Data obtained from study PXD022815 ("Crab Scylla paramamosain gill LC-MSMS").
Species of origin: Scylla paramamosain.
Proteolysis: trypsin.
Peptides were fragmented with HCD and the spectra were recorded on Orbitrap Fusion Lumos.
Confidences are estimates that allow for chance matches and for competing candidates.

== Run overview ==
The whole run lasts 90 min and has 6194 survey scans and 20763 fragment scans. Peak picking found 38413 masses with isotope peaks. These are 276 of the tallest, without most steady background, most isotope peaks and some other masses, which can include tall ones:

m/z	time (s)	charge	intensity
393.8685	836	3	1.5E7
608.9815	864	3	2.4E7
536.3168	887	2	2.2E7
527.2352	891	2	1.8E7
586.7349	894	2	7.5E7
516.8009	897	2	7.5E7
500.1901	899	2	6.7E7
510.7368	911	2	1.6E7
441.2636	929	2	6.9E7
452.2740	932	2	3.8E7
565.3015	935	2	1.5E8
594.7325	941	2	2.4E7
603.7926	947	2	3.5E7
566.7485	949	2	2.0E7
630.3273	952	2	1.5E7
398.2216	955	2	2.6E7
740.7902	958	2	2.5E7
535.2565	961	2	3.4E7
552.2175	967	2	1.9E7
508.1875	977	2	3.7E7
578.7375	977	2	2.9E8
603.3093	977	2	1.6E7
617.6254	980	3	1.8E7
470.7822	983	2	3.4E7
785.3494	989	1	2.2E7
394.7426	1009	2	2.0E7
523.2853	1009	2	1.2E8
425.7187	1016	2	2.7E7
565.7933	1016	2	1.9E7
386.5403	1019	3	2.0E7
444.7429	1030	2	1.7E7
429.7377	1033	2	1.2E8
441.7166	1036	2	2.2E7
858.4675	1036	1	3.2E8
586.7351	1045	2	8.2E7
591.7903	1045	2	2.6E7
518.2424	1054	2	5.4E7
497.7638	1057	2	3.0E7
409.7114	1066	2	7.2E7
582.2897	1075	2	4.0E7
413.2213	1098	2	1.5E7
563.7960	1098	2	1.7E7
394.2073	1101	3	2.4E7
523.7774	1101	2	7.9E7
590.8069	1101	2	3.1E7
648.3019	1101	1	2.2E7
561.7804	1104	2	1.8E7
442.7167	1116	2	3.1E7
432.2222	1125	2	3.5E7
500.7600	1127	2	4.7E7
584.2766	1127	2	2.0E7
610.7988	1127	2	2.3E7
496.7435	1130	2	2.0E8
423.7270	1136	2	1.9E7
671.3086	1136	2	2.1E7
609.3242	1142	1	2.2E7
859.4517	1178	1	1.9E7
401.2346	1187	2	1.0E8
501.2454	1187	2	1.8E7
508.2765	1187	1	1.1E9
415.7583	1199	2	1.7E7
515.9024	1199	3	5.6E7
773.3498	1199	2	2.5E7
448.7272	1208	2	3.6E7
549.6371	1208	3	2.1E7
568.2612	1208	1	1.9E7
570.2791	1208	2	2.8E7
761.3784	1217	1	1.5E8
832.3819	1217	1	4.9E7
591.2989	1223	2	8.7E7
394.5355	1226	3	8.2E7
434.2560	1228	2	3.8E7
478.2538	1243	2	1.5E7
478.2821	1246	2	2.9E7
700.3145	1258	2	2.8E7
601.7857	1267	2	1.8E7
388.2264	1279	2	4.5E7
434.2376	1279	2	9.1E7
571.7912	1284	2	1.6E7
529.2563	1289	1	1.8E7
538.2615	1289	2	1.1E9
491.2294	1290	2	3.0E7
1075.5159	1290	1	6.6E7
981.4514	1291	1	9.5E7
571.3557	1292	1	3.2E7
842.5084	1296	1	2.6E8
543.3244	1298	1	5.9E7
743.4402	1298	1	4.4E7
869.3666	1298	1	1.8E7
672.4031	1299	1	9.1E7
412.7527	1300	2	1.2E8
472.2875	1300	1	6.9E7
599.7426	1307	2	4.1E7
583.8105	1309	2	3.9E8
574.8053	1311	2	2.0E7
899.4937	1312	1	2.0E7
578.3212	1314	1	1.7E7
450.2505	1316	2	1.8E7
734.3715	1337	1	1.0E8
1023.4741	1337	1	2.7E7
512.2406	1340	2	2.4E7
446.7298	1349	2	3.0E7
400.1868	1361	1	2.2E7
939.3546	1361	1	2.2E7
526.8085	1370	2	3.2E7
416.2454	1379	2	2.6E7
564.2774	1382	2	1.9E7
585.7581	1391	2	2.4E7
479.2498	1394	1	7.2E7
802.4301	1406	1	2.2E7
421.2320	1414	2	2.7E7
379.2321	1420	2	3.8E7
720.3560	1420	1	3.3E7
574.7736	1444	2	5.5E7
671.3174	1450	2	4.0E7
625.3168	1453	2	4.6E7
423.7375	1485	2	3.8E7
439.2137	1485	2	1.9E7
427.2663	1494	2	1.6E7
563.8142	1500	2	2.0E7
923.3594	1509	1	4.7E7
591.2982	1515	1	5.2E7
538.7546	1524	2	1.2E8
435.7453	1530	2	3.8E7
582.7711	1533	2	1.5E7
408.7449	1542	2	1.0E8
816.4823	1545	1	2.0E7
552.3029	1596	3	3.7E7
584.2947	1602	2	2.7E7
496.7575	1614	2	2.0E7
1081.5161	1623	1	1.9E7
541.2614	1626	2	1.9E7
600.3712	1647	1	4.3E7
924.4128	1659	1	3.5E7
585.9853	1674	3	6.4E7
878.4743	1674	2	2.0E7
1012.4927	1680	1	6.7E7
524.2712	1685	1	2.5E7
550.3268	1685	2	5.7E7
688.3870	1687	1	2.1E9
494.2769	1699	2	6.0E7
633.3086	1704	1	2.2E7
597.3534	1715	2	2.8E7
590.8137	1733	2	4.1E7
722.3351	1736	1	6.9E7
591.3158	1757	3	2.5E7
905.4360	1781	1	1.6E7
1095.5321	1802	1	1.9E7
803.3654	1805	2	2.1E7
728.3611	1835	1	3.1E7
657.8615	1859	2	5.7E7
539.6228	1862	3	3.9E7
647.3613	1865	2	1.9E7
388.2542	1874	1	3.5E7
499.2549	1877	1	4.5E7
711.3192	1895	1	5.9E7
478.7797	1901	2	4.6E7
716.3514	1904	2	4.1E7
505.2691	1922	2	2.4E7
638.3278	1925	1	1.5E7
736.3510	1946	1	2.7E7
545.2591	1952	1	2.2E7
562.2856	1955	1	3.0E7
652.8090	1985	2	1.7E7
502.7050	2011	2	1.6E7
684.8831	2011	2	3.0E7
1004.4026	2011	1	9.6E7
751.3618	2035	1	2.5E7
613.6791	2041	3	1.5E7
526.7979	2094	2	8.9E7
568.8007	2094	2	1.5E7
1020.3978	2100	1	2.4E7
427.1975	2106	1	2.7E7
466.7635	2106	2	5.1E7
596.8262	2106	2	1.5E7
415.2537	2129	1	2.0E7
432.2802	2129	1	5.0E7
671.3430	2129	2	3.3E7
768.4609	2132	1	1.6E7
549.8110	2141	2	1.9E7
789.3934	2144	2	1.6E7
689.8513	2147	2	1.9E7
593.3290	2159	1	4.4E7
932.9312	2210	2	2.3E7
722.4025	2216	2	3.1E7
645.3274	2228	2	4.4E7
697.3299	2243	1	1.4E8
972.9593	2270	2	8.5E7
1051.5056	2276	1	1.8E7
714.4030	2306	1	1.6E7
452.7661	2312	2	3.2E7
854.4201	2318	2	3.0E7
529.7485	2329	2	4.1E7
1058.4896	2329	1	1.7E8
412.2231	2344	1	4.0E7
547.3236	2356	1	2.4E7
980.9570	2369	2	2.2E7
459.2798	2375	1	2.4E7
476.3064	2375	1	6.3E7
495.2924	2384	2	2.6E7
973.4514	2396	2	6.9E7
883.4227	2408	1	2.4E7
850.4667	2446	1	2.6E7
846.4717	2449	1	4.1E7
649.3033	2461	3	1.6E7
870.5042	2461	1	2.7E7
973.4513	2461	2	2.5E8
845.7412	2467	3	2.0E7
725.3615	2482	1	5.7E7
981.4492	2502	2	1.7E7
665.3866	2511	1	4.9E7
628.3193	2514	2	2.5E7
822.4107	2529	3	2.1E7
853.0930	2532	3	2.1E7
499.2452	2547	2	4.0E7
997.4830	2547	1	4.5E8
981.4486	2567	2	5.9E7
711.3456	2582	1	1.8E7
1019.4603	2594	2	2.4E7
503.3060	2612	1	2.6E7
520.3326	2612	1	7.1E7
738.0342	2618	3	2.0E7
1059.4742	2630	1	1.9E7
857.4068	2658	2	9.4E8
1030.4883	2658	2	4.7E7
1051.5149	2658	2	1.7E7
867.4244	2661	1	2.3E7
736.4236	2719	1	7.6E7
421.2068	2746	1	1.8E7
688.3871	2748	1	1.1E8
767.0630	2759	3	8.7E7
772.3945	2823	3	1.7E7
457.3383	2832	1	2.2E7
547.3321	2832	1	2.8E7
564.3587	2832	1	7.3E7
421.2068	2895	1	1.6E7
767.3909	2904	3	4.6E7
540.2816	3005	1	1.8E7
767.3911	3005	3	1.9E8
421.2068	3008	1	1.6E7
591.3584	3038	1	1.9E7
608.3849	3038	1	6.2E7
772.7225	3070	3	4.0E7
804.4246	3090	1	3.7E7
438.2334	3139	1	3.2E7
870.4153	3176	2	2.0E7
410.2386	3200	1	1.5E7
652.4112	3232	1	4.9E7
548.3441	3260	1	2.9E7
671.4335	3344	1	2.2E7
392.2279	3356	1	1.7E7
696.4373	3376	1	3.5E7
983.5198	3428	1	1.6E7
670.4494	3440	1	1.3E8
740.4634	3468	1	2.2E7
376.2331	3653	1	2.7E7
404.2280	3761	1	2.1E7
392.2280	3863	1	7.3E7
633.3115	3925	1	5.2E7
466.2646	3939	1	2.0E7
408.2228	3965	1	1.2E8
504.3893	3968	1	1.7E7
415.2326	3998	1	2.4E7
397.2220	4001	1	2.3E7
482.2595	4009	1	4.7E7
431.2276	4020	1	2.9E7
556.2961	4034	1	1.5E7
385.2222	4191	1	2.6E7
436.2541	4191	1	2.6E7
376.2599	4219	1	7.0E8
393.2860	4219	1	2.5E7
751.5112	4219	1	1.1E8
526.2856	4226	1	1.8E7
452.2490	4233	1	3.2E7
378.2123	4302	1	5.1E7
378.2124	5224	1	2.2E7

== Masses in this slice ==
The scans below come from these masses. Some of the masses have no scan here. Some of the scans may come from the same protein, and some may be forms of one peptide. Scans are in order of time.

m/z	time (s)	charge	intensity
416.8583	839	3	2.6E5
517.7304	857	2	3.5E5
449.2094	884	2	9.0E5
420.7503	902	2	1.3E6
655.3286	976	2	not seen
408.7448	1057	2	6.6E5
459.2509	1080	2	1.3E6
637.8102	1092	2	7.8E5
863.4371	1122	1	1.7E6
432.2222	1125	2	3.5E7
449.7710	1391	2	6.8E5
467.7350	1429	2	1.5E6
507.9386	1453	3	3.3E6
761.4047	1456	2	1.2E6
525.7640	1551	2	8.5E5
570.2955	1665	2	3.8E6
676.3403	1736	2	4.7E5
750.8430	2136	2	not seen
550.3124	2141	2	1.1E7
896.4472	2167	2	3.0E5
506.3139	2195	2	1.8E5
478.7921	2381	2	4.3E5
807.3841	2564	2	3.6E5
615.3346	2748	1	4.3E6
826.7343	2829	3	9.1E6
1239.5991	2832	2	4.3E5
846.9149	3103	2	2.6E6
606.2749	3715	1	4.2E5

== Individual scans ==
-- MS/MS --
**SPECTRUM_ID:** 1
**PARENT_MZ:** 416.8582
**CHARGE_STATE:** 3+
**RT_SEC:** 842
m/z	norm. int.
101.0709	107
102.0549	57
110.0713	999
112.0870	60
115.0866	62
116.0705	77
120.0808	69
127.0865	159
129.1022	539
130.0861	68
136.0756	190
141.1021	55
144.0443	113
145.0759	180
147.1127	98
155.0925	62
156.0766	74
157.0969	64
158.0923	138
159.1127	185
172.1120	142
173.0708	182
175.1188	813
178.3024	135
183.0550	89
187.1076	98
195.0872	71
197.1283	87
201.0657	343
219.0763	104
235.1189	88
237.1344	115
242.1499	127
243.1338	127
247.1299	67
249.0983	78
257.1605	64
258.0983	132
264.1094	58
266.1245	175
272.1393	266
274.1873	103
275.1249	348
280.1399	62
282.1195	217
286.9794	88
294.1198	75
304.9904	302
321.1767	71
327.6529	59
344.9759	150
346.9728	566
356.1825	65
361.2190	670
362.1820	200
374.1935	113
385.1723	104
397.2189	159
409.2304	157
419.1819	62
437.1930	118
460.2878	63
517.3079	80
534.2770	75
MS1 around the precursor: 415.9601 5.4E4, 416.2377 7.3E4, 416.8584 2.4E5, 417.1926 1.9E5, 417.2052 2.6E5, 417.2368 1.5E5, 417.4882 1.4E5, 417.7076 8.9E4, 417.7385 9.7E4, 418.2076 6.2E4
Annotated peaks: 175.12 -> y1, 274.19 -> y2, 361.22 -> y3, 460.29 -> y4, 517.31 -> y5, 282.12 -> b3, 158.09 -> y1-NH3, 257.16 -> y2-NH3, 264.11 -> b3-H2O, 110.07 -> imm H, 112.09 -> imm R-NH3, 136.08 -> imm Y
Sequences that fit:
* SGHYDDGGVSVR (99%)
Source protein: Tyrosinase copper-binding domain-containing protein (O3P69_015327, A0AAW0T520)

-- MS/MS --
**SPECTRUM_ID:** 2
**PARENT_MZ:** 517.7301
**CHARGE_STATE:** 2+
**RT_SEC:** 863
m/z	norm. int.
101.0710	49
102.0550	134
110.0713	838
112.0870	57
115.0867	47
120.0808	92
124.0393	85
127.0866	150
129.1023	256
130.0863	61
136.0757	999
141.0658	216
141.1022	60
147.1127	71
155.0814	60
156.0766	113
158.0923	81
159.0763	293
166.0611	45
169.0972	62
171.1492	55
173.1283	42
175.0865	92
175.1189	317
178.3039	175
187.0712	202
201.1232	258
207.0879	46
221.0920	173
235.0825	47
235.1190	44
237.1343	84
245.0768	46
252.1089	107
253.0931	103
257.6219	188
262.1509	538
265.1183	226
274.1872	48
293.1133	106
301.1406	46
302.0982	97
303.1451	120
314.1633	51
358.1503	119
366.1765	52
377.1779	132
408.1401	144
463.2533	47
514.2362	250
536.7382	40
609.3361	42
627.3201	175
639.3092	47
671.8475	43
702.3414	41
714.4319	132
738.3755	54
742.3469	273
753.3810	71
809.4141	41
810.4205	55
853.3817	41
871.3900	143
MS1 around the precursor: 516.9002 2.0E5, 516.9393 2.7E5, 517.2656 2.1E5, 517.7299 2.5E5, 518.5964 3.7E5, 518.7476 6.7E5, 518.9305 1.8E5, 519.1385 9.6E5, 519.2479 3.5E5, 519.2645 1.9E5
Annotated peaks: 175.12 -> y1, 262.15 -> y2, 377.18 -> y3, 514.24 -> y4, 257.62 -> y4++, 627.32 -> y5, 314.16 -> y5++, 742.35 -> y6, 871.39 -> y7, 293.11 -> b2, 408.14 -> b3, 158.09 -> y1-NH3, 853.38 -> y7-H2O, 265.12 -> a2, 245.08 -> int ED, 253.09 -> int HD, 366.18 -> int DIH, 102.06 -> imm E, 110.07 -> imm H, 112.09 -> imm R-NH3, 136.08 -> imm Y
Sequences that fit:
* YEDIHDSR (99%)
Source protein: Tyrosinase copper-binding domain-containing protein (O3P69_015327, A0AAW0T520)

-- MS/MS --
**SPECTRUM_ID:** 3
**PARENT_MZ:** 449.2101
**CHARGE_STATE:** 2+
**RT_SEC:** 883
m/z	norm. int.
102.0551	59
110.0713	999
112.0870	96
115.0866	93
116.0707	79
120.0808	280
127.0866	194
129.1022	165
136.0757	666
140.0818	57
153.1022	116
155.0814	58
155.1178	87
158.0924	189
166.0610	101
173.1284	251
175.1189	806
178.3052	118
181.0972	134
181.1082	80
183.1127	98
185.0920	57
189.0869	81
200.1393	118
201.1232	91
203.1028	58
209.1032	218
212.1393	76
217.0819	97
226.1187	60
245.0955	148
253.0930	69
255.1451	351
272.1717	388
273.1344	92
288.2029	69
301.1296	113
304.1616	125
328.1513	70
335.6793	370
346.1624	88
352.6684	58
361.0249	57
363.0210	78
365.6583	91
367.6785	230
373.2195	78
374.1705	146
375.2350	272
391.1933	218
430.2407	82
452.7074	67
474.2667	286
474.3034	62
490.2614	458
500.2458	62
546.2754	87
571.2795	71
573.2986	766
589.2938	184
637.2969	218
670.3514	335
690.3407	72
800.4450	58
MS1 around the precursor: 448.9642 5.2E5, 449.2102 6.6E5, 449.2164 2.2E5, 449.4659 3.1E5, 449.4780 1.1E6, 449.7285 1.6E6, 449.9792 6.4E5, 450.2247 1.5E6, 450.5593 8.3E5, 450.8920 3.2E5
Annotated peaks: 175.12 -> y1, 304.16 -> y2, 391.19 -> y3, 490.26 -> y4, 637.30 -> y5, 367.68 -> y6++, 158.09 -> y1-NH3, 374.17 -> y3-NH3, 573.30 -> y5-CH4SO, 670.35 -> y6-CH4SO, 335.68 -> y6-CH4SO++, 102.06 -> imm E, 112.09 -> imm R-NH3, 136.08 -> imm Y
Sequences that fit:
* YPM[Oxidation]VSER (99%)
Source protein: Complex I-B17 (O3P69_020593, A0AAW0TQR1)

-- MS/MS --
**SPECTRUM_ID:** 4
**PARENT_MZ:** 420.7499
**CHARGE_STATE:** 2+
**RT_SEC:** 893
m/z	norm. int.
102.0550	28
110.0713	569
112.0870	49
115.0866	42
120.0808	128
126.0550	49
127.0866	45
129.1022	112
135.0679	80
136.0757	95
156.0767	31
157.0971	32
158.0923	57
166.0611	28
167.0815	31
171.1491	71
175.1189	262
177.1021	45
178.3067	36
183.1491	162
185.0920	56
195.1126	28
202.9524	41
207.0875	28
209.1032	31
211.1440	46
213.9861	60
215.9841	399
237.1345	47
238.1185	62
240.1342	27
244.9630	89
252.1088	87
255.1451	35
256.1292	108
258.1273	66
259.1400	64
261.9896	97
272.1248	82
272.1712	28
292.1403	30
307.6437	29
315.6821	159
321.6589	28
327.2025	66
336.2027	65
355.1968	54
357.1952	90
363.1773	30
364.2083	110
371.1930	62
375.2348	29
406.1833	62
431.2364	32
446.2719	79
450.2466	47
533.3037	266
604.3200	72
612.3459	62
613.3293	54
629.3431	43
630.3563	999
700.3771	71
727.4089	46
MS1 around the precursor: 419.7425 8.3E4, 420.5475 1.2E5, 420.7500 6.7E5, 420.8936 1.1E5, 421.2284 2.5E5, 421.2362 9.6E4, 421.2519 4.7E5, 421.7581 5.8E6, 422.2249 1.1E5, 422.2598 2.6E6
Annotated peaks: 175.12 -> y1, 375.23 -> y3, 446.27 -> y4, 533.30 -> y5, 630.36 -> y6, 315.68 -> y6++, 727.41 -> y7, 364.21 -> y7++, 211.14 -> b2, 158.09 -> y1-NH3, 259.14 -> y2-NH3, 612.35 -> y6-H2O, 613.33 -> y6-NH3, 183.15 -> a2, 157.10 -> int PS-CO, 167.08 -> int PS-H2O, 185.09 -> int PS, 195.11 -> int PP, 238.12 -> int PSA-H2O, 256.13 -> int PSA, 355.20 -> int PSAV, 112.09 -> imm R-NH3
Sequences that fit:
* LPPSAVTR (99%)
Source protein: Basement membrane-specific heparan sulfate proteoglycan core protein (O3P69_003490, A0AAW0UMJ9)

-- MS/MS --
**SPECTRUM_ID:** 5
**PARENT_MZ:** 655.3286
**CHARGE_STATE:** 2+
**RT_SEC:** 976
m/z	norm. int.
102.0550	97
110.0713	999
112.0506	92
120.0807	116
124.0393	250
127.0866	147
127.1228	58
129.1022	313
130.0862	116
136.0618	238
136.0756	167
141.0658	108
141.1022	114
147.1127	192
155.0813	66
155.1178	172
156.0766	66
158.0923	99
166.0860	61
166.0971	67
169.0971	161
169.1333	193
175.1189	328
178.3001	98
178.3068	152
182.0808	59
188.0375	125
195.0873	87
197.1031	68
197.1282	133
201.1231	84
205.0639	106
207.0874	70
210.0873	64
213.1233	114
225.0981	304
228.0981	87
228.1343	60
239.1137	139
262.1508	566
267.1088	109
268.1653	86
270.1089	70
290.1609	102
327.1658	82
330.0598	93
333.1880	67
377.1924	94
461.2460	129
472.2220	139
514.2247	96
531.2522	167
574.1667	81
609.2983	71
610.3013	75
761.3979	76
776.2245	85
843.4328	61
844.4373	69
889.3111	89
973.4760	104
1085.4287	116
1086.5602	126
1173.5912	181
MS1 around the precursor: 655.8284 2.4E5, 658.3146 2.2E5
Annotated peaks: 175.12 -> y1, 262.15 -> y2, 531.25 -> y5, 843.43 -> y8, 225.10 -> b2, 158.09 -> y1-NH3, 514.22 -> y5-NH3, 207.09 -> b2-H2O, 761.40 -> b7-H2O, 197.10 -> a2, 270.11 -> int PGD, 102.06 -> imm E, 110.07 -> imm H
Sequences that fit:
* HSIENVVPGDSR (90%)
Source protein: Complex I-B17 (O3P69_020593, A0AAW0TQR1)

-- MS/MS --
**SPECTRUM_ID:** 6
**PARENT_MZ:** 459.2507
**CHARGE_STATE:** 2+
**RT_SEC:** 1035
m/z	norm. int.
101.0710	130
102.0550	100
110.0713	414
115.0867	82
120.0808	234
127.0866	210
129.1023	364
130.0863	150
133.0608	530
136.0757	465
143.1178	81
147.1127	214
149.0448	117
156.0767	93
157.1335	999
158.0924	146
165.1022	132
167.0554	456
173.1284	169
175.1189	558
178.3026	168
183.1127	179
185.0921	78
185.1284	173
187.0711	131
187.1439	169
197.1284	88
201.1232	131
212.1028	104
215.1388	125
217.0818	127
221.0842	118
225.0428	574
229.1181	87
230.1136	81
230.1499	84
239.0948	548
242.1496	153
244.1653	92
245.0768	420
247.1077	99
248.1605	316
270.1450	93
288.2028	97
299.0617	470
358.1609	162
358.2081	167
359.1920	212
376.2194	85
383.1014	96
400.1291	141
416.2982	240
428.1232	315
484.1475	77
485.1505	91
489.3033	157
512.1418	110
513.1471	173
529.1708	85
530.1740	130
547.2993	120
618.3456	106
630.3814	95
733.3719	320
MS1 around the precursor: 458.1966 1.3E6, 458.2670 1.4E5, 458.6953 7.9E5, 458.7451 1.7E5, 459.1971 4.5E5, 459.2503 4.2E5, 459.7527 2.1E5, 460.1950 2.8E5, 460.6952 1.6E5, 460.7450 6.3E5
Annotated peaks: 147.11 -> y1, 248.16 -> y2, 376.22 -> y3, 489.30 -> y4, 618.35 -> y5, 733.37 -> y6, 185.13 -> b2, 129.10 -> y1-H2O, 130.09 -> y1-NH3, 230.15 -> y2-H2O, 358.21 -> y3-H2O, 359.19 -> y3-NH3, 157.13 -> a2, 358.16 -> int LDE, 101.07 -> imm Q, 102.06 -> imm E
Sequences that fit:
* ALDELQTK (99%)
Source protein: 40S ribosomal protein S25 (O3P69_004598, A0AAW0UCQ0)

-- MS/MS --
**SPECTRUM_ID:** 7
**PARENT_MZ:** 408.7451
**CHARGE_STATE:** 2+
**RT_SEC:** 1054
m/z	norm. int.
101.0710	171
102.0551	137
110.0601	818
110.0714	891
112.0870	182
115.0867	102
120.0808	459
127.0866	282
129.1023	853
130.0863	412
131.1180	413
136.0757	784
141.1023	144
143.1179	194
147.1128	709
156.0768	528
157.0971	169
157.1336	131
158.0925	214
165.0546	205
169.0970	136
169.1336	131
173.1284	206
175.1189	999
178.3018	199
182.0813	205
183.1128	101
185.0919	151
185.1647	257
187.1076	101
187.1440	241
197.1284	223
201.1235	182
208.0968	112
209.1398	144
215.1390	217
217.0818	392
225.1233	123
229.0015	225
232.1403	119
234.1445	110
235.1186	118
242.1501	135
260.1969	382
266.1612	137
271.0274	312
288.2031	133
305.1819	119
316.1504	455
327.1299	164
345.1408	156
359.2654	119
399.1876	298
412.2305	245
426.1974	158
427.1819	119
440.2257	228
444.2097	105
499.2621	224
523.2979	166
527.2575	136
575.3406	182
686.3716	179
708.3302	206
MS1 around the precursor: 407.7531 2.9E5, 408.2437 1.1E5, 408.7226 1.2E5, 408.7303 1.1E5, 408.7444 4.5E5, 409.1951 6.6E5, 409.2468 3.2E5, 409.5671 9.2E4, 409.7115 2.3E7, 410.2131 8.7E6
Annotated peaks: 147.11 -> y1, 260.20 -> y2, 359.27 -> y3, 575.34 -> y5, 242.15 -> b2, 129.10 -> y1-H2O, 130.09 -> y1-NH3, 686.37 -> y6-NH3, 225.12 -> b2-NH3, 101.07 -> imm Q
Sequences that fit:
* LQTDVIK (65%)
* LQSDLLK (25%)
More than one peptide fits the precursor and some of the fragments.
Source protein: Basement membrane-specific heparan sulfate proteoglycan core protein (O3P69_003490, A0AAW0UMJ9), if the peptide is right

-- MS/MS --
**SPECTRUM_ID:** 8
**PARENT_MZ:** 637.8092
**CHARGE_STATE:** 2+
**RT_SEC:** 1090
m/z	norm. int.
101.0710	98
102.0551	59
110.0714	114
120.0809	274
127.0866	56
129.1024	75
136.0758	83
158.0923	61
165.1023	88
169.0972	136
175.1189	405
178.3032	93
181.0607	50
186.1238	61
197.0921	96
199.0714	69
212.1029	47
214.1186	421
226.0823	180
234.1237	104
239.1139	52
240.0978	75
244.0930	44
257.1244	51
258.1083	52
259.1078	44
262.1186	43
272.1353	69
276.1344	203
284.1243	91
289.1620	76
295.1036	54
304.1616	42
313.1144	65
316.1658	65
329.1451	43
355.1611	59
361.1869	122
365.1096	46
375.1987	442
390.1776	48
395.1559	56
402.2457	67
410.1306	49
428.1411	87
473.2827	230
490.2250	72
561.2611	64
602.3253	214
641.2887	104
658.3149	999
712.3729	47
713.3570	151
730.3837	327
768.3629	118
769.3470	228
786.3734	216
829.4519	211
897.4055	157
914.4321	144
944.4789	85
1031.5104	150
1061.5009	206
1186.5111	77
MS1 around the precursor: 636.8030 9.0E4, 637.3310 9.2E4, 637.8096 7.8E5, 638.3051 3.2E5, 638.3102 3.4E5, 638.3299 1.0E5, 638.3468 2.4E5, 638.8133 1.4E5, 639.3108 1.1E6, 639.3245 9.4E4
Annotated peaks: 175.12 -> y1, 289.16 -> y2, 402.25 -> y3, 473.28 -> y4, 602.33 -> y5, 730.38 -> y6, 829.45 -> y7, 944.48 -> y8, 1031.51 -> y9, 244.09 -> b2, 158.09 -> y1-NH3, 272.14 -> y2-NH3, 712.37 -> y6-H2O, 713.36 -> y6-NH3, 226.08 -> b2-H2O, 313.11 -> b3-H2O, 428.14 -> b4-H2O, 102.06 -> a1, 329.15 -> int QEA, 101.07 -> imm Q
Sequences that fit:
* ENSDVQEALNR (90%)
Source protein: Cytochrome b-c1 complex subunit 7 (O3P69_011198, A0AAW0SWE5)

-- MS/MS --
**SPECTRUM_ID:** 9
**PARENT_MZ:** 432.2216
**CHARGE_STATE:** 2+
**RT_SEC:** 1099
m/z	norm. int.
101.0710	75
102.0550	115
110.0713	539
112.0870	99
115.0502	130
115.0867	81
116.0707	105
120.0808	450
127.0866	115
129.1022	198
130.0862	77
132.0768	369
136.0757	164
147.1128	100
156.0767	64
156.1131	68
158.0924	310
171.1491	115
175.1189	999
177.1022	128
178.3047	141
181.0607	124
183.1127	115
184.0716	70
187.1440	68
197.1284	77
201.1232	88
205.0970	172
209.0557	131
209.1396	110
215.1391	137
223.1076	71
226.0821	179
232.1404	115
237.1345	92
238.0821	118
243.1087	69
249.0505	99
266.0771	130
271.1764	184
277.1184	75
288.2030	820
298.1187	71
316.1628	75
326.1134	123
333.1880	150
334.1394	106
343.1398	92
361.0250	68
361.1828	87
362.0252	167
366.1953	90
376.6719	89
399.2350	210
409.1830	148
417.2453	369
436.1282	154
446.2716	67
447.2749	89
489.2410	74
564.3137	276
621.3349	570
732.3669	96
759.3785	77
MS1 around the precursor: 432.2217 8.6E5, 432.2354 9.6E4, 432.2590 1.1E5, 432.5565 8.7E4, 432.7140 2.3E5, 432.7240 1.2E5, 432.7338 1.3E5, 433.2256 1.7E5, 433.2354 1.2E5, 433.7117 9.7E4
Annotated peaks: 175.12 -> y1, 288.20 -> y2, 417.25 -> y3, 564.31 -> y4, 621.33 -> y5, 243.11 -> b2, 158.09 -> y1-NH3, 271.18 -> y2-NH3, 399.24 -> y3-H2O, 732.37 -> y6-NH3, 366.20 -> y6-H2O++, 226.08 -> b2-NH3, 177.10 -> int GF-CO, 205.10 -> int GF, 277.12 -> int FE, 334.14 -> int GFE, 101.07 -> imm Q, 102.06 -> imm E, 112.09 -> imm R-NH3, 120.08 -> imm F
Sequences that fit:
* NQGFEIR (99%)
Source protein: Dipeptidyl peptidase 1 (O3P69_007585, A0AAW0UW75)

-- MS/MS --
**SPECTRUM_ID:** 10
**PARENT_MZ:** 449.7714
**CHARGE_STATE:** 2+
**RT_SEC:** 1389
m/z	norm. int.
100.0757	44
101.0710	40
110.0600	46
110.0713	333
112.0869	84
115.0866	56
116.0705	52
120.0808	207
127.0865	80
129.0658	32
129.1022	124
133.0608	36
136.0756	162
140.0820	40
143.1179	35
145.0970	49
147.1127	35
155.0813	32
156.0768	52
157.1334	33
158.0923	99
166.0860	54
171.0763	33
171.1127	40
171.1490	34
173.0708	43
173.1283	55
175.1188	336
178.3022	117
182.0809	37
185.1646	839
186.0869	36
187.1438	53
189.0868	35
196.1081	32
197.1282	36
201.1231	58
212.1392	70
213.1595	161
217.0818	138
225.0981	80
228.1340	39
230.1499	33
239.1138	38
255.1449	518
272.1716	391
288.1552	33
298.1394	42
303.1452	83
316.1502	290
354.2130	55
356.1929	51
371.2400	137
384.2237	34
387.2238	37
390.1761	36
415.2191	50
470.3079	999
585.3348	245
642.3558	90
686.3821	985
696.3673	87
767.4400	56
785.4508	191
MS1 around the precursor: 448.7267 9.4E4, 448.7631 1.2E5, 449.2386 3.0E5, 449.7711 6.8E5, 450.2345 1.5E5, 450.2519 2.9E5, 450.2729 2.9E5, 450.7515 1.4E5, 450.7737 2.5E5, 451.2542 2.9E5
Annotated peaks: 175.12 -> y1, 272.17 -> y2, 371.24 -> y3, 470.31 -> y4, 585.33 -> y5, 686.38 -> y6, 785.45 -> y7, 213.16 -> b2, 158.09 -> y1-NH3, 255.14 -> y2-NH3, 354.21 -> y3-NH3, 767.44 -> y7-H2O, 384.22 -> y7-H2O++, 185.16 -> a2, 173.13 -> int VT-CO, 189.09 -> int TD-CO, 197.13 -> int VP, 201.12 -> int VT, 217.08 -> int TD, 298.14 -> int VTD-H2O, 316.15 -> int VTD, 415.22 -> int VTDV, 112.09 -> imm R-NH3
Sequences that fit:
* IVTDVVPR (99%)
Source protein: Basement membrane-specific heparan sulfate proteoglycan core protein (O3P69_003490, A0AAW0UMJ9)

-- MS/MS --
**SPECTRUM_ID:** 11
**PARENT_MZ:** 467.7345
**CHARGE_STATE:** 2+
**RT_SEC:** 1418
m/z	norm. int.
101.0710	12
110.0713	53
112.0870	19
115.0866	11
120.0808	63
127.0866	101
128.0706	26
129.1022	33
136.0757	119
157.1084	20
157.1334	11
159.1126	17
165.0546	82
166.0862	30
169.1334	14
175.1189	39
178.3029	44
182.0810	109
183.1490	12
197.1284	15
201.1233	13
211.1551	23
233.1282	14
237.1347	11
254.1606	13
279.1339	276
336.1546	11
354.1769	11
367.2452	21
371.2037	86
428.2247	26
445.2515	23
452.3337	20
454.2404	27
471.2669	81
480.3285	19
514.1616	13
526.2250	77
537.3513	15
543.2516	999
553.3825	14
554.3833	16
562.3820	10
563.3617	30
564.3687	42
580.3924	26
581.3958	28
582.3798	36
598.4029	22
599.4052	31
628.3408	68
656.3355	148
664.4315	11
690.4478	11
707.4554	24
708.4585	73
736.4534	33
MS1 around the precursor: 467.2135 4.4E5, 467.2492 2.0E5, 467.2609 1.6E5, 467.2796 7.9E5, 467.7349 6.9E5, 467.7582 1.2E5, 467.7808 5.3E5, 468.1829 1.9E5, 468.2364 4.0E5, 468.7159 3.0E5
Annotated peaks: 182.08 -> y1, 279.13 -> y2, 371.20 -> b3, 428.22 -> b4, 543.25 -> b5, 656.34 -> b6, 354.18 -> b3-NH3, 526.23 -> b5-NH3, 628.34 -> a6, 112.09 -> imm R-NH3, 136.08 -> imm Y
Sequences that fit:
* RVDGDLPY (99%)
Source protein: Basement membrane-specific heparan sulfate proteoglycan core protein (O3P69_003490, A0AAW0UMJ9)

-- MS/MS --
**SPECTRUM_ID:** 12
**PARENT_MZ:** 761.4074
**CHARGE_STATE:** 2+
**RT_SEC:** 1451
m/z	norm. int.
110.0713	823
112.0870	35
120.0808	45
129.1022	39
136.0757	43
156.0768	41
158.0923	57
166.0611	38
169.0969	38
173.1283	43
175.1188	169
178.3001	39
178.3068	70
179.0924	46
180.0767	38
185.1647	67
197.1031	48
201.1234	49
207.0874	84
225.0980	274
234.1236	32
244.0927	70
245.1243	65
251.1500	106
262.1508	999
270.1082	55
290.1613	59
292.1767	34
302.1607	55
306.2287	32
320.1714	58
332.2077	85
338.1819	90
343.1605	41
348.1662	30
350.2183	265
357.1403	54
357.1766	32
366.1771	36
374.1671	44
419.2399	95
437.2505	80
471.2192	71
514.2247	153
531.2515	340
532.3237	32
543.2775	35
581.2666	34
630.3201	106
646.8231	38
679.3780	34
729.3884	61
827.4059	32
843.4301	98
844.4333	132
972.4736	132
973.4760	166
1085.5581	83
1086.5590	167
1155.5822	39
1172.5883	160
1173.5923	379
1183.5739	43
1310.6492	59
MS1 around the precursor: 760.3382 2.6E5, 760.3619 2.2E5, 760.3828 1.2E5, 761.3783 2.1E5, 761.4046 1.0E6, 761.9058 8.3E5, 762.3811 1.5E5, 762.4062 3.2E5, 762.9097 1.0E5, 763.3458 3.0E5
Compared with scan 5, the neutral mass is about 212.16 Da heavier. Recurring here: that scan's y1, y2, y5 and y8. Shifted by that mass: that scan's b2 to 437.25 (b4 here).
Annotated peaks: 175.12 -> y1, 262.15 -> y2, 531.25 -> y5, 630.32 -> y6, 729.39 -> y7, 843.43 -> y8, 972.47 -> y9, 1085.56 -> y10, 543.28 -> y10++, 1172.59 -> y11, 350.22 -> b3, 437.25 -> b4, 679.38 -> b6, 158.09 -> y1-NH3, 245.12 -> y2-NH3, 514.22 -> y5-NH3, 332.21 -> b3-H2O, 419.24 -> b4-H2O, 532.32 -> b5-H2O, 185.16 -> a2, 173.13 -> int SI-CO, 197.10 -> int HS-CO, 201.12 -> int SI, 207.09 -> int HS-H2O, 225.10 -> int HS, 244.09 -> int EN, 251.15 -> int LH, 270.11 -> int PGD, 320.17 -> int LHS-H2O, 338.18 -> int LHS, 343.16 -> int ENV, 357.14 -> int PGDS, 357.18 -> int IEN, 110.07 -> imm H, 112.09 -> imm R-NH3
Sequences that fit:
* VLHSIENVVPGDSR (99%)
Source protein: Complex I-B17 (O3P69_020593, A0AAW0TQR1)

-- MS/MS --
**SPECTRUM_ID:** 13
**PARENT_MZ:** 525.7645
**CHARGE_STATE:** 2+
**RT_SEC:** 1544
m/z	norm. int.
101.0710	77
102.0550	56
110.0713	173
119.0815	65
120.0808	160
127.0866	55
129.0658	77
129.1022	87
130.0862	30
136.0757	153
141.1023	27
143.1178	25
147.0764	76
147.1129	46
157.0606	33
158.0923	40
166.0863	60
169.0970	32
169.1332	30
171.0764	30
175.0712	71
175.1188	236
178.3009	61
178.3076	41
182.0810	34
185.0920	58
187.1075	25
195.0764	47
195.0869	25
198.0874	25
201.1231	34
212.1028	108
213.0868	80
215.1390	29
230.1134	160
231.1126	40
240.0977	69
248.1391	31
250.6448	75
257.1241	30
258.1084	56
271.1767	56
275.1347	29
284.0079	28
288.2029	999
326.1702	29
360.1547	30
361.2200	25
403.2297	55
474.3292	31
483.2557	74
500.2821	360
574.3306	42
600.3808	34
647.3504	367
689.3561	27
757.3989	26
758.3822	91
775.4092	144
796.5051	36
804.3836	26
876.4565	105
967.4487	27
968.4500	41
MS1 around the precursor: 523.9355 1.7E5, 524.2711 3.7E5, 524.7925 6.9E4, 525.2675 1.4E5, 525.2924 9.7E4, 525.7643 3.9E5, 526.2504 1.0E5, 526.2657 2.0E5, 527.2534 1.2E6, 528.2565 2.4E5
Annotated peaks: 175.12 -> y1, 288.20 -> y2, 403.23 -> y3, 500.28 -> y4, 250.64 -> y4++, 647.35 -> y5, 775.41 -> y6, 876.46 -> y7, 175.07 -> b2, 158.09 -> y1-NH3, 271.18 -> y2-NH3, 483.26 -> y4-NH3, 757.40 -> y6-H2O, 758.38 -> y6-NH3, 157.06 -> b2-H2O, 258.11 -> b3-H2O, 147.08 -> a2, 185.09 -> int PD-CO, 212.10 -> int TQ-H2O, 213.09 -> int PD, 230.11 -> int TQ, 326.17 -> int PDL, 360.15 -> int FPD, 101.07 -> imm Q, 120.08 -> imm F
Sequences that fit:
* SSTQFPDLR (99%)
Source protein: Malate dehydrogenase (O3P69_013232, A0AAW0TZ56)

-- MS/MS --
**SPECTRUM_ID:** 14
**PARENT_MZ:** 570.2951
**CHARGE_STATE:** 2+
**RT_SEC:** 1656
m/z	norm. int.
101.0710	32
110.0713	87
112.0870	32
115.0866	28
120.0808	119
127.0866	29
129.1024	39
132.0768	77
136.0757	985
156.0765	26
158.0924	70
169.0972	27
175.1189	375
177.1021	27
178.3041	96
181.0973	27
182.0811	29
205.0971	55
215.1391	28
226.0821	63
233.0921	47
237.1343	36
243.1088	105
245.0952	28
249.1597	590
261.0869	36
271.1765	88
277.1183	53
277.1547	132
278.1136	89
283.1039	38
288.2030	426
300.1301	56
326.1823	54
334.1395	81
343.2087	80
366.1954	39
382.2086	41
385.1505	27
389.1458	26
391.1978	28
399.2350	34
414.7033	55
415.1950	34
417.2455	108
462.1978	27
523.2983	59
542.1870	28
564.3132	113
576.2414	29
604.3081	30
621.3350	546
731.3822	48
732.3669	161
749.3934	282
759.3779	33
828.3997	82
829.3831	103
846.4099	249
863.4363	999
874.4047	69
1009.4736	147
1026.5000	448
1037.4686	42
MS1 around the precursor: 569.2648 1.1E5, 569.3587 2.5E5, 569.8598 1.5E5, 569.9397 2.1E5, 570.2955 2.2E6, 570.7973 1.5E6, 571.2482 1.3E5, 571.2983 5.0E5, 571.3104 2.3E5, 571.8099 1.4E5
Compared with scan 9, the neutral mass is about 276.15 Da heavier. The peaks in common include scan 9's y1, y2, y3, y4 and y5.
Annotated peaks: 175.12 -> y1, 288.20 -> y2, 417.25 -> y3, 564.31 -> y4, 621.34 -> y5, 749.39 -> y6, 863.44 -> y7, 1026.50 -> y8, 277.15 -> b2, 391.20 -> b3, 158.09 -> y1-NH3, 271.18 -> y2-NH3, 399.24 -> y3-H2O, 604.31 -> y5-NH3, 731.38 -> y6-H2O, 732.37 -> y6-NH3, 366.20 -> y6-H2O++, 846.41 -> y7-NH3, 1009.47 -> y8-NH3, 249.16 -> a2, 177.10 -> int GF-CO, 205.10 -> int GF, 243.11 -> int NQ, 277.12 -> int FE, 278.11 -> int YN, 300.13 -> int NQG, 334.14 -> int GFE, 462.20 -> int QGFE, 101.07 -> imm Q, 112.09 -> imm R-NH3, 120.08 -> imm F, 136.08 -> imm Y
Sequences that fit:
* IYNQGFEIR (99%)
Source protein: Dipeptidyl peptidase 1 (O3P69_007585, A0AAW0UW75)

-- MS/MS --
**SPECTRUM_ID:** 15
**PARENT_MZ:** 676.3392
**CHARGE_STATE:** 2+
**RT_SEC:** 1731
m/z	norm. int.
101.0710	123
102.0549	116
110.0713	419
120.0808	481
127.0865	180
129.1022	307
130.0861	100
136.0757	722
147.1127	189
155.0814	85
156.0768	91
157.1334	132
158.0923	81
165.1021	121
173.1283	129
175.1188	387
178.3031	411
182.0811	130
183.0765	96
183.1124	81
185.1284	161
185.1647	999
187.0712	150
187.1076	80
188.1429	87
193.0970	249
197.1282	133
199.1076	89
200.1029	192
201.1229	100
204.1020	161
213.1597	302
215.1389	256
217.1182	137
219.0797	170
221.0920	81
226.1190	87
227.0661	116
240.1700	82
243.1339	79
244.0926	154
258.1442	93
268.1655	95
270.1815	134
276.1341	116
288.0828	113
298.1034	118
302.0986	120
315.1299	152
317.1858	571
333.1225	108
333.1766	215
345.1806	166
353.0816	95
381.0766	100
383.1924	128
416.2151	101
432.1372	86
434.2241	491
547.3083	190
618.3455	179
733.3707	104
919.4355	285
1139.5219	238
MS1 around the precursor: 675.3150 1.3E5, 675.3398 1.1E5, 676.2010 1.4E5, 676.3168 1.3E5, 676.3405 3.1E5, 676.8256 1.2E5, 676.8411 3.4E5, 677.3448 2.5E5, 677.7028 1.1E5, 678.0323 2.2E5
Annotated peaks: 147.11 -> y1, 333.18 -> y3, 434.22 -> y4, 547.31 -> y5, 618.35 -> y6, 733.37 -> y7, 919.44 -> y9, 1139.52 -> y11, 213.16 -> b2, 270.18 -> b3, 129.10 -> y1-H2O, 130.09 -> y1-NH3, 258.14 -> y2-H2O, 416.22 -> y4-H2O, 185.16 -> a2, 302.10 -> int GED, 102.05 -> imm E, 136.08 -> imm Y
Sequences that fit:
* LVGYGEDALTGEK (99%)
Source protein: Dipeptidyl peptidase 1 (O3P69_007585, A0AAW0UW75)

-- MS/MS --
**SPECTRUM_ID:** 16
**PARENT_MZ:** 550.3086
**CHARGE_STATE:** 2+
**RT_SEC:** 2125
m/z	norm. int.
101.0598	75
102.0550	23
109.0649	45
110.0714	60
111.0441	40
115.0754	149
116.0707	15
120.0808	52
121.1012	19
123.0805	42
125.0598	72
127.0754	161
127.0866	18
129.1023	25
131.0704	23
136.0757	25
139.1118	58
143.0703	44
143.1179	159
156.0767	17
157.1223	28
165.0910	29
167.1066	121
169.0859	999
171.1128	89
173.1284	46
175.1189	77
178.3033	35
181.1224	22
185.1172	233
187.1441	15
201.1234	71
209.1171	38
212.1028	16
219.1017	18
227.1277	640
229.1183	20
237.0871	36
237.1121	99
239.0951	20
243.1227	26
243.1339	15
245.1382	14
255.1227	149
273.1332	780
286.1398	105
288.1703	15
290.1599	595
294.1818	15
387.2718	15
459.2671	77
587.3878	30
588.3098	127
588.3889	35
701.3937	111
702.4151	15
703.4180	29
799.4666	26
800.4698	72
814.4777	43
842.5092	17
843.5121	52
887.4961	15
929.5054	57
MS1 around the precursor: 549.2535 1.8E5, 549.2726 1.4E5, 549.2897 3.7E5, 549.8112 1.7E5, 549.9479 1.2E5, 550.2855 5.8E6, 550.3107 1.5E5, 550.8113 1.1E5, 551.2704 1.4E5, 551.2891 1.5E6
Annotated peaks: 175.12 -> y1, 459.27 -> y4, 588.31 -> y5, 701.39 -> y6, 814.48 -> y7, 929.51 -> y8, 171.11 -> b2, 286.14 -> b3, 143.12 -> a2, 102.06 -> imm E
Sequences that fit:
* GLDLIEGQVR (90%)
Source protein: T-complex protein 1 subunit alpha (A0A096ZS66)

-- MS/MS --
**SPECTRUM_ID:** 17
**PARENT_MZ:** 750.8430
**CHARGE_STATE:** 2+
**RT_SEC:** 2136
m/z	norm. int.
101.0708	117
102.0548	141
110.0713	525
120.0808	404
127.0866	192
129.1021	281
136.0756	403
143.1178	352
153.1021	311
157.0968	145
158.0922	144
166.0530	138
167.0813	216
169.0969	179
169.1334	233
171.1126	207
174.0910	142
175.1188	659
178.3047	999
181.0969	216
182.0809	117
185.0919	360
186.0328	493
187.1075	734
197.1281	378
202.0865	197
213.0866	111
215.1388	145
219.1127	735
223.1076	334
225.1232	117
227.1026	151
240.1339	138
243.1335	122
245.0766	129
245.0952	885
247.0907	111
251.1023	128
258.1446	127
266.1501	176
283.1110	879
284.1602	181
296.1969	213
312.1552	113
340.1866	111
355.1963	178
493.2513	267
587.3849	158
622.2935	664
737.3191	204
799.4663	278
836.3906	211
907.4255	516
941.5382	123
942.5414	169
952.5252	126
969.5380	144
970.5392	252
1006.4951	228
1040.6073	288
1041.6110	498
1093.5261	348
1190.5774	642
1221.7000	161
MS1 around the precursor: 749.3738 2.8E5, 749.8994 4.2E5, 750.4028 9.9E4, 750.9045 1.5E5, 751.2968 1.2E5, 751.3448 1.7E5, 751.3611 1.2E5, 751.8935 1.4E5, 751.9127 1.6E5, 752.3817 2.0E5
Annotated peaks: 175.12 -> y1, 493.25 -> y4, 622.29 -> y5, 737.32 -> y6, 836.39 -> y7, 907.43 -> y8, 1006.50 -> y9, 1093.53 -> y10, 1190.58 -> y11, 158.09 -> y1-NH3, 283.11 -> a2, 240.13 -> int SVA-H2O, 258.14 -> int SVA, 266.15 -> int PSV-H2O, 284.16 -> int PSV, 355.20 -> int PSVA, 102.05 -> imm E, 120.08 -> imm F, 136.08 -> imm Y
Sequences that fit:
* M[Oxidation]YPSVAVDEFGNR (99%)
Source protein: Dipeptidyl peptidase 1 (O3P69_007585, A0AAW0UW75)

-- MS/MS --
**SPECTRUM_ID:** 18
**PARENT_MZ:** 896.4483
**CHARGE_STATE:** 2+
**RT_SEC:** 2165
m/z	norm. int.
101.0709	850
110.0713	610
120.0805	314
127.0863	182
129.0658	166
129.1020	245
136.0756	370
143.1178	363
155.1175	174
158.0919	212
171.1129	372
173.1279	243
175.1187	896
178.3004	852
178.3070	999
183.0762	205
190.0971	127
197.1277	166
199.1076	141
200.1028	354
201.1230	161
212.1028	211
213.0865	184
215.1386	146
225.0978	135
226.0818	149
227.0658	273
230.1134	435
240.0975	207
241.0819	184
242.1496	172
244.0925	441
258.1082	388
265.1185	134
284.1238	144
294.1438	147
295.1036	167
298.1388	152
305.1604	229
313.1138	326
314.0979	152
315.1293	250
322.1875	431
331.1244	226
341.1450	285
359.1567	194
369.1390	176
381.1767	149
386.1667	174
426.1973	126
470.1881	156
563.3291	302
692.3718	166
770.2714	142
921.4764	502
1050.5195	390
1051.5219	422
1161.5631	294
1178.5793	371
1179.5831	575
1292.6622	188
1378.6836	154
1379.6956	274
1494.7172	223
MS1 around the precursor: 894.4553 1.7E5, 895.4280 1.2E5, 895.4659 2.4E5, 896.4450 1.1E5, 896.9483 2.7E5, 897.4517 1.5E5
Annotated peaks: 175.12 -> y1, 322.19 -> y2, 563.33 -> y4, 692.37 -> y5, 921.48 -> y7, 1050.52 -> y8, 1178.58 -> y9, 1378.68 -> y11, 171.11 -> b2, 158.09 -> y1-NH3, 305.16 -> y2-NH3, 143.12 -> a2, 313.11 -> int QDS-H2O, 315.13 -> int AQD, 331.12 -> int QDS, 341.15 -> int QET-H2O, 359.16 -> int QET, 386.17 -> int QEQ, 101.07 -> imm Q, 120.08 -> imm F, 1051.52 -> y8 iso1
Sequences that fit:
* VAQDSIQETQEQIFR (99%)
Source protein: Uncharacterized protein (O3P69_001289, A0AAW0UQB6)

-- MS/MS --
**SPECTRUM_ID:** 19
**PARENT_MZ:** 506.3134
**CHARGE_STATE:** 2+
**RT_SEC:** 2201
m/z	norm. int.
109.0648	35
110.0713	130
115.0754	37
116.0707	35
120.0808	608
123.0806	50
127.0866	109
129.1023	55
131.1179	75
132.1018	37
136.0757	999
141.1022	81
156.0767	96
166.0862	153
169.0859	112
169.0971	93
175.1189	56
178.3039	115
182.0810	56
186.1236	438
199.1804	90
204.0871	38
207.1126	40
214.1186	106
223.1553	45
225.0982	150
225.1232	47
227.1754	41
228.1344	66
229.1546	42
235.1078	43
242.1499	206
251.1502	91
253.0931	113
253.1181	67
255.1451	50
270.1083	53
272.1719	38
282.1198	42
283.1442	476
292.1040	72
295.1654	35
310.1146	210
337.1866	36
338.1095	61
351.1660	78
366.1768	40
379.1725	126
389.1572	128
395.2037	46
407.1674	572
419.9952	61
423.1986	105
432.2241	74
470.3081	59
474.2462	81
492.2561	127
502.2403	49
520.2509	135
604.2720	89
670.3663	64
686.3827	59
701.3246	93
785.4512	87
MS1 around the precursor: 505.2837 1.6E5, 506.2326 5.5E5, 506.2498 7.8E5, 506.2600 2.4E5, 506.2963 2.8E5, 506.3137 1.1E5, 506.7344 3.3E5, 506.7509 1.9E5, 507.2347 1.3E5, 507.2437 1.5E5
Relative to scan 10, this peptide measures about 113.08 Da heavier. The peaks in common include that scan's y1, y2, y4, y6 and y7.
Annotated peaks: 175.12 -> y1, 272.17 -> y2, 470.31 -> y4, 686.38 -> y6, 785.45 -> y7, 227.18 -> b2, 255.15 -> y2-NH3, 199.18 -> a2
Sequences that fit:
* LIVTDVVPR (70%)
Source protein: Basement membrane-specific heparan sulfate proteoglycan core protein (O3P69_003490, A0AAW0UMJ9), if the peptide is right

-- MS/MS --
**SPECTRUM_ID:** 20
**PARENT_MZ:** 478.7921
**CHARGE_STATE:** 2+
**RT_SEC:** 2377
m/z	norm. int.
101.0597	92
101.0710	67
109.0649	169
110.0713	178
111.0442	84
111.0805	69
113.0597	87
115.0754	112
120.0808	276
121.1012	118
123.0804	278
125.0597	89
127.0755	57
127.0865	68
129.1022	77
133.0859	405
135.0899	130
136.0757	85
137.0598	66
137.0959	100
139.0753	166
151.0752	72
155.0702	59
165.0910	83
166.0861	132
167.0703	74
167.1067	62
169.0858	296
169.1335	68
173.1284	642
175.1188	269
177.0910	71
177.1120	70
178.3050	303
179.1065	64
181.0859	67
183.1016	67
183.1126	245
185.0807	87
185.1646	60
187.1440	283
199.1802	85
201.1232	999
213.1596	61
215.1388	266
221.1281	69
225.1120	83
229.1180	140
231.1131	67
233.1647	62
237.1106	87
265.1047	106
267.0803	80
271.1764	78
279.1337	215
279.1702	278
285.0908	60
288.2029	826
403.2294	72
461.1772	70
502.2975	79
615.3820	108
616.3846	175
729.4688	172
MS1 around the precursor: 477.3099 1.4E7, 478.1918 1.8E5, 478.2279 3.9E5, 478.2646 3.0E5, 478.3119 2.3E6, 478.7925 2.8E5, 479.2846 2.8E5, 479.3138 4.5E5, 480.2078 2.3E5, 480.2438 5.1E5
Annotated peaks: 175.12 -> y1, 288.20 -> y2, 403.23 -> y3, 502.30 -> y4, 615.38 -> y5, 229.12 -> b2, 271.18 -> y2-NH3, 201.12 -> a2
Sequences that fit:
* EVILVDIR (99%)
Source protein: Ribosomal protein L15 (O3P69_005752, A0AAW0U8E5)

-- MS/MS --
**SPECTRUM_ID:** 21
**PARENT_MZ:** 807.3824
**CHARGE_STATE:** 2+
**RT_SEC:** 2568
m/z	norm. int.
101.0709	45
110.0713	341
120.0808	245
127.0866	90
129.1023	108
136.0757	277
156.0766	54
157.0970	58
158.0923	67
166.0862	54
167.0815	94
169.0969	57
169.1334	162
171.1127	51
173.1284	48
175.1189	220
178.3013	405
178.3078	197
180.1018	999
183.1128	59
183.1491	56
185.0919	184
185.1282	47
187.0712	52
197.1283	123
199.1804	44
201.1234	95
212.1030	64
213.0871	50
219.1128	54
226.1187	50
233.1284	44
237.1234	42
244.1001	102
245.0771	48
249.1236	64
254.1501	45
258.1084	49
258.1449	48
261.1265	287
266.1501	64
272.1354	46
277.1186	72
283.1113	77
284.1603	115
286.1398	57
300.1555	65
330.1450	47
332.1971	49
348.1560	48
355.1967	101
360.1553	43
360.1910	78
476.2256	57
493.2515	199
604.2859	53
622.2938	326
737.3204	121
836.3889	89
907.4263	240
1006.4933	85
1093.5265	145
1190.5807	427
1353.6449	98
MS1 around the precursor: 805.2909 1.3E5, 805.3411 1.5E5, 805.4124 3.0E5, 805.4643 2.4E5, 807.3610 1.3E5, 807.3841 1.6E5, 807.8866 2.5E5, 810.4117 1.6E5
Relative to scan 17, the neutral mass is about 113.08 Da heavier. Shared peaks include that scan's y4, y5, y6, y7, y8, y9, y10 and y11.
Annotated peaks: 175.12 -> y1, 493.25 -> y4, 622.29 -> y5, 737.32 -> y6, 836.39 -> y7, 907.43 -> y8, 1006.49 -> y9, 1093.53 -> y10, 1190.58 -> y11, 1353.64 -> y12, 261.13 -> b2, 158.09 -> y1-NH3, 272.14 -> y2-NH3, 476.23 -> y4-NH3, 604.29 -> y5-H2O, 197.13 -> b2-CH4SO, 360.19 -> b3-CH4SO, 233.13 -> a2, 258.14 -> int SVA, 266.15 -> int PSV-H2O, 284.16 -> int PSV, 286.14 -> int AVD, 330.15 -> int YPS-H2O, 348.16 -> int YPS, 355.20 -> int PSVA, 120.08 -> imm F, 136.08 -> imm Y
Sequences that fit:
* LM[Oxidation]YPSVAVDEFGNR (99%)
Source protein: Dipeptidyl peptidase 1 (O3P69_007585, A0AAW0UW75)

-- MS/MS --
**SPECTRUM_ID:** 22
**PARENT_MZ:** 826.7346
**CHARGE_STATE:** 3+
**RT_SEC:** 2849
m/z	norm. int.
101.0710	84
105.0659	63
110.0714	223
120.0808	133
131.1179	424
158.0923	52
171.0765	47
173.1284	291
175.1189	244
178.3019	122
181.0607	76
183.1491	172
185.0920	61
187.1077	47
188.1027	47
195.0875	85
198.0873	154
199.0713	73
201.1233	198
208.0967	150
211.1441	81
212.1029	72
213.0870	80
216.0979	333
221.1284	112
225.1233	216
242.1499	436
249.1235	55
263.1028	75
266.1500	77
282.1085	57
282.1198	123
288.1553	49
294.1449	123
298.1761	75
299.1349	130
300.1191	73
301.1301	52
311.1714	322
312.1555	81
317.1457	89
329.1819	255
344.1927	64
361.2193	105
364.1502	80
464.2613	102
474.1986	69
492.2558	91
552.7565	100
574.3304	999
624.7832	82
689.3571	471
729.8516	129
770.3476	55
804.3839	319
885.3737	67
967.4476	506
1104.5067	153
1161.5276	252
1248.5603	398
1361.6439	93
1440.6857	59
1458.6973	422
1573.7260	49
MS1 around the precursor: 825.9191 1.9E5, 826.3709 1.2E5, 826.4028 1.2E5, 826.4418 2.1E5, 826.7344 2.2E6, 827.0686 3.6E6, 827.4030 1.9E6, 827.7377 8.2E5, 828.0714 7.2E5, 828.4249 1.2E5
Annotated peaks: 175.12 -> y1, 361.22 -> y3, 574.33 -> y6, 689.36 -> y7, 804.38 -> y8, 967.45 -> y9, 1104.51 -> y10, 552.76 -> y10++, 1161.53 -> y11, 1248.56 -> y12, 624.78 -> y12++, 1361.64 -> y13, 1458.70 -> y14, 729.85 -> y14++, 1573.73 -> y15, 242.15 -> b2, 329.18 -> b3, 158.09 -> y1-NH3, 344.19 -> y3-NH3, 1440.69 -> y14-H2O, 225.12 -> b2-NH3, 311.17 -> b3-H2O, 312.16 -> b3-NH3, 173.13 -> int SL-CO, 183.15 -> int PL-CO, 185.09 -> int DP-CO, 187.11 -> int VS, 188.10 -> int QS-CO, 195.09 -> int GH, 198.09 -> int QS-H2O, 201.12 -> int SL, 211.14 -> int PL, 213.09 -> int DP, 216.10 -> int QS, 221.13 -> int TF-CO, 249.12 -> int TF, 263.10 -> int FD, 282.12 -> int SGH, 288.16 -> int SLS, 298.18 -> int PLS, 299.13 -> int SQT-H2O, 301.13 -> int HY, 317.15 -> int SQT, 364.15 -> int TFD, 492.26 -> int PLSGH, 101.07 -> imm Q, 110.07 -> imm H, 120.08 -> imm F
Sequences that fit:
* LQSLSQTFDPLSGHYDDGGVSVR (99%)
Source protein: Tyrosinase copper-binding domain-containing protein (O3P69_015327, A0AAW0T520)

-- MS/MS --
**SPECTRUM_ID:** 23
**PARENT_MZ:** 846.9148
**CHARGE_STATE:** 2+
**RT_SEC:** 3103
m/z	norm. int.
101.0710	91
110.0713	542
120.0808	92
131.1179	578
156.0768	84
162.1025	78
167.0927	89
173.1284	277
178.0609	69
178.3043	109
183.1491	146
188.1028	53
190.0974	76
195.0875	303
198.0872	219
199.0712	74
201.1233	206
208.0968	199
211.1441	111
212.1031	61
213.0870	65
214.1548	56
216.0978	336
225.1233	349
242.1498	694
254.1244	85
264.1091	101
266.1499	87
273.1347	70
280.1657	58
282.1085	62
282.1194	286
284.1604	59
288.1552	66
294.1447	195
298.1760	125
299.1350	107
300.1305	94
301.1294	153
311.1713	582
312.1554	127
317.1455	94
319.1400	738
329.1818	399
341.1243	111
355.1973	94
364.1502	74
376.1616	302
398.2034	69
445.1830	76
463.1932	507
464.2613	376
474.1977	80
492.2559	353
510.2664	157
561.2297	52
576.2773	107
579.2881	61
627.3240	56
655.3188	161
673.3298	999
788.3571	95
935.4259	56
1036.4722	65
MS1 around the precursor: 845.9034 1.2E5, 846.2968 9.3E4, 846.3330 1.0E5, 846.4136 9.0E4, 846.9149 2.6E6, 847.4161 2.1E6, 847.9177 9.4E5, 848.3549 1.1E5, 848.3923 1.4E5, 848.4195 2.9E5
Compared with scan 22, the neutral mass is about 785.37 Da lighter. The peaks in common include that scan's b2 and b3. Shifted by that mass: that scan's y10 to 319.14 (y2 here), y11 to 376.16 (y3 here), y12 to 463.19 (y4 here), y13 to 576.28 (y5 here), y14 to 673.33 (y6 here).
Annotated peaks: 319.14 -> y2, 376.16 -> y3, 463.19 -> y4, 576.28 -> y5, 673.33 -> y6, 788.36 -> y7, 935.43 -> y8, 1036.47 -> y9, 242.15 -> b2, 329.18 -> b3, 301.13 -> y2-H2O, 445.18 -> y4-H2O, 655.32 -> y6-H2O, 225.12 -> b2-NH3, 311.17 -> b3-H2O, 312.16 -> b3-NH3, 214.15 -> a2, 167.09 -> int GH-CO, 173.13 -> int SL-CO, 183.15 -> int PL-CO, 188.10 -> int QS-CO, 195.09 -> int GH, 198.09 -> int QS-H2O, 201.12 -> int SL, 211.14 -> int PL, 213.09 -> int DP, 216.10 -> int QS, 264.11 -> int SGH-H2O, 280.17 -> int PLS-H2O, 282.12 -> int SGH, 288.16 -> int SLS, 298.18 -> int PLS, 299.14 -> int SQT-H2O, 317.15 -> int SQT, 355.20 -> int PLSG, 364.15 -> int TFD, 492.26 -> int PLSGH, 101.07 -> imm Q, 110.07 -> imm H, 120.08 -> imm F
Sequences that fit:
* LQSLSQTFDPLSGHY (99%)
Source protein: Tyrosinase copper-binding domain-containing protein (O3P69_015327, A0AAW0T520)

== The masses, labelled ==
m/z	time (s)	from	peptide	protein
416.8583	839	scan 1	SGHYDDGGVSVR	Tyrosinase copper-binding domain-containing protein (A0AAW0T520)
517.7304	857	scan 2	YEDIHDSR	Tyrosinase copper-binding domain-containing protein (A0AAW0T520)
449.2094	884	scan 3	YPM[Oxidation]VSER	Complex I-B17 (A0AAW0TQR1)
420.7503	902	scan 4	LPPSAVTR	Basement membrane-specific heparan sulfate proteoglycan core protein (A0AAW0UMJ9)
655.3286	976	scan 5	HSIENVVPGDSR	Complex I-B17 (A0AAW0TQR1)
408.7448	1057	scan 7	LQTDVIK (uncertain)	Basement membrane-specific heparan sulfate proteoglycan core protein (A0AAW0UMJ9), if the peptide is right
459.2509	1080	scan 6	ALDELQTK	40S ribosomal protein S25 (A0AAW0UCQ0)
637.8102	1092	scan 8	ENSDVQEALNR	Cytochrome b-c1 complex subunit 7 (A0AAW0SWE5)
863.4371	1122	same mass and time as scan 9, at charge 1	NQGFEIR	Dipeptidyl peptidase 1 (A0AAW0UW75)
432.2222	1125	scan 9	NQGFEIR	Dipeptidyl peptidase 1 (A0AAW0UW75)
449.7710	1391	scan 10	IVTDVVPR	Basement membrane-specific heparan sulfate proteoglycan core protein (A0AAW0UMJ9)
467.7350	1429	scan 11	RVDGDLPY	Basement membrane-specific heparan sulfate proteoglycan core protein (A0AAW0UMJ9)
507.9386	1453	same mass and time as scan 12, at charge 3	VLHSIENVVPGDSR	Complex I-B17 (A0AAW0TQR1)
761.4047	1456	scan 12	VLHSIENVVPGDSR	Complex I-B17 (A0AAW0TQR1)
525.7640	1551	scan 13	SSTQFPDLR	Malate dehydrogenase (A0AAW0TZ56)
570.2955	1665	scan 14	IYNQGFEIR	Dipeptidyl peptidase 1 (A0AAW0UW75)
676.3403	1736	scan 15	LVGYGEDALTGEK	Dipeptidyl peptidase 1 (A0AAW0UW75)
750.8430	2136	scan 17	M[Oxidation]YPSVAVDEFGNR	Dipeptidyl peptidase 1 (A0AAW0UW75)
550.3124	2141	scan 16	GLDLIEGQVR	T-complex protein 1 subunit alpha (A0A096ZS66)
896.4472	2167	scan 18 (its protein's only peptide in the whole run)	VAQDSIQETQEQIFR	Uncharacterized protein (A0AAW0UQB6) (rests on one peptide)
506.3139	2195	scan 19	LIVTDVVPR (uncertain)	Basement membrane-specific heparan sulfate proteoglycan core protein (A0AAW0UMJ9), if the peptide is right
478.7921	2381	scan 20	EVILVDIR	Ribosomal protein L15 (A0AAW0U8E5)
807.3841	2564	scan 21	LM[Oxidation]YPSVAVDEFGNR	Dipeptidyl peptidase 1 (A0AAW0UW75)
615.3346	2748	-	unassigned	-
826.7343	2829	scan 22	LQSLSQTFDPLSGHYDDGGVSVR	Tyrosinase copper-binding domain-containing protein (A0AAW0T520)
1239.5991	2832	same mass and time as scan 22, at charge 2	LQSLSQTFDPLSGHYDDGGVSVR	Tyrosinase copper-binding domain-containing protein (A0AAW0T520)
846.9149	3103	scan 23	LQSLSQTFDPLSGHY	Tyrosinase copper-binding domain-containing protein (A0AAW0T520)
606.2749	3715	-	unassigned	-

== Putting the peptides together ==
- Scans 1, 2, 22 and 23: 4 peptides of Tyrosinase copper-binding domain-containing protein (O3P69_015327, A0AAW0T520). These scans cover residues 40-70 of its 668 residues.
- Scans 3, 5 and 12: 3 peptides of Complex I-B17 (O3P69_020593, A0AAW0TQR1). These scans cover residues 131-151 of its 167 residues.
- Scans 4, 10 and 11: 3 peptides of Basement membrane-specific heparan sulfate proteoglycan core protein (O3P69_003490, A0AAW0UMJ9). These scans cover residues 1807-1814, 1892-1899 and 2031-2038 of its 2735 residues. Scans 7 and 19 may belong here too.
- Scans 9, 14, 15, 17 and 21: 5 peptides of Dipeptidyl peptidase 1 (O3P69_007585, A0AAW0UW75). These scans cover residues 35-48, 54-62 and 371-383 of its 423 residues.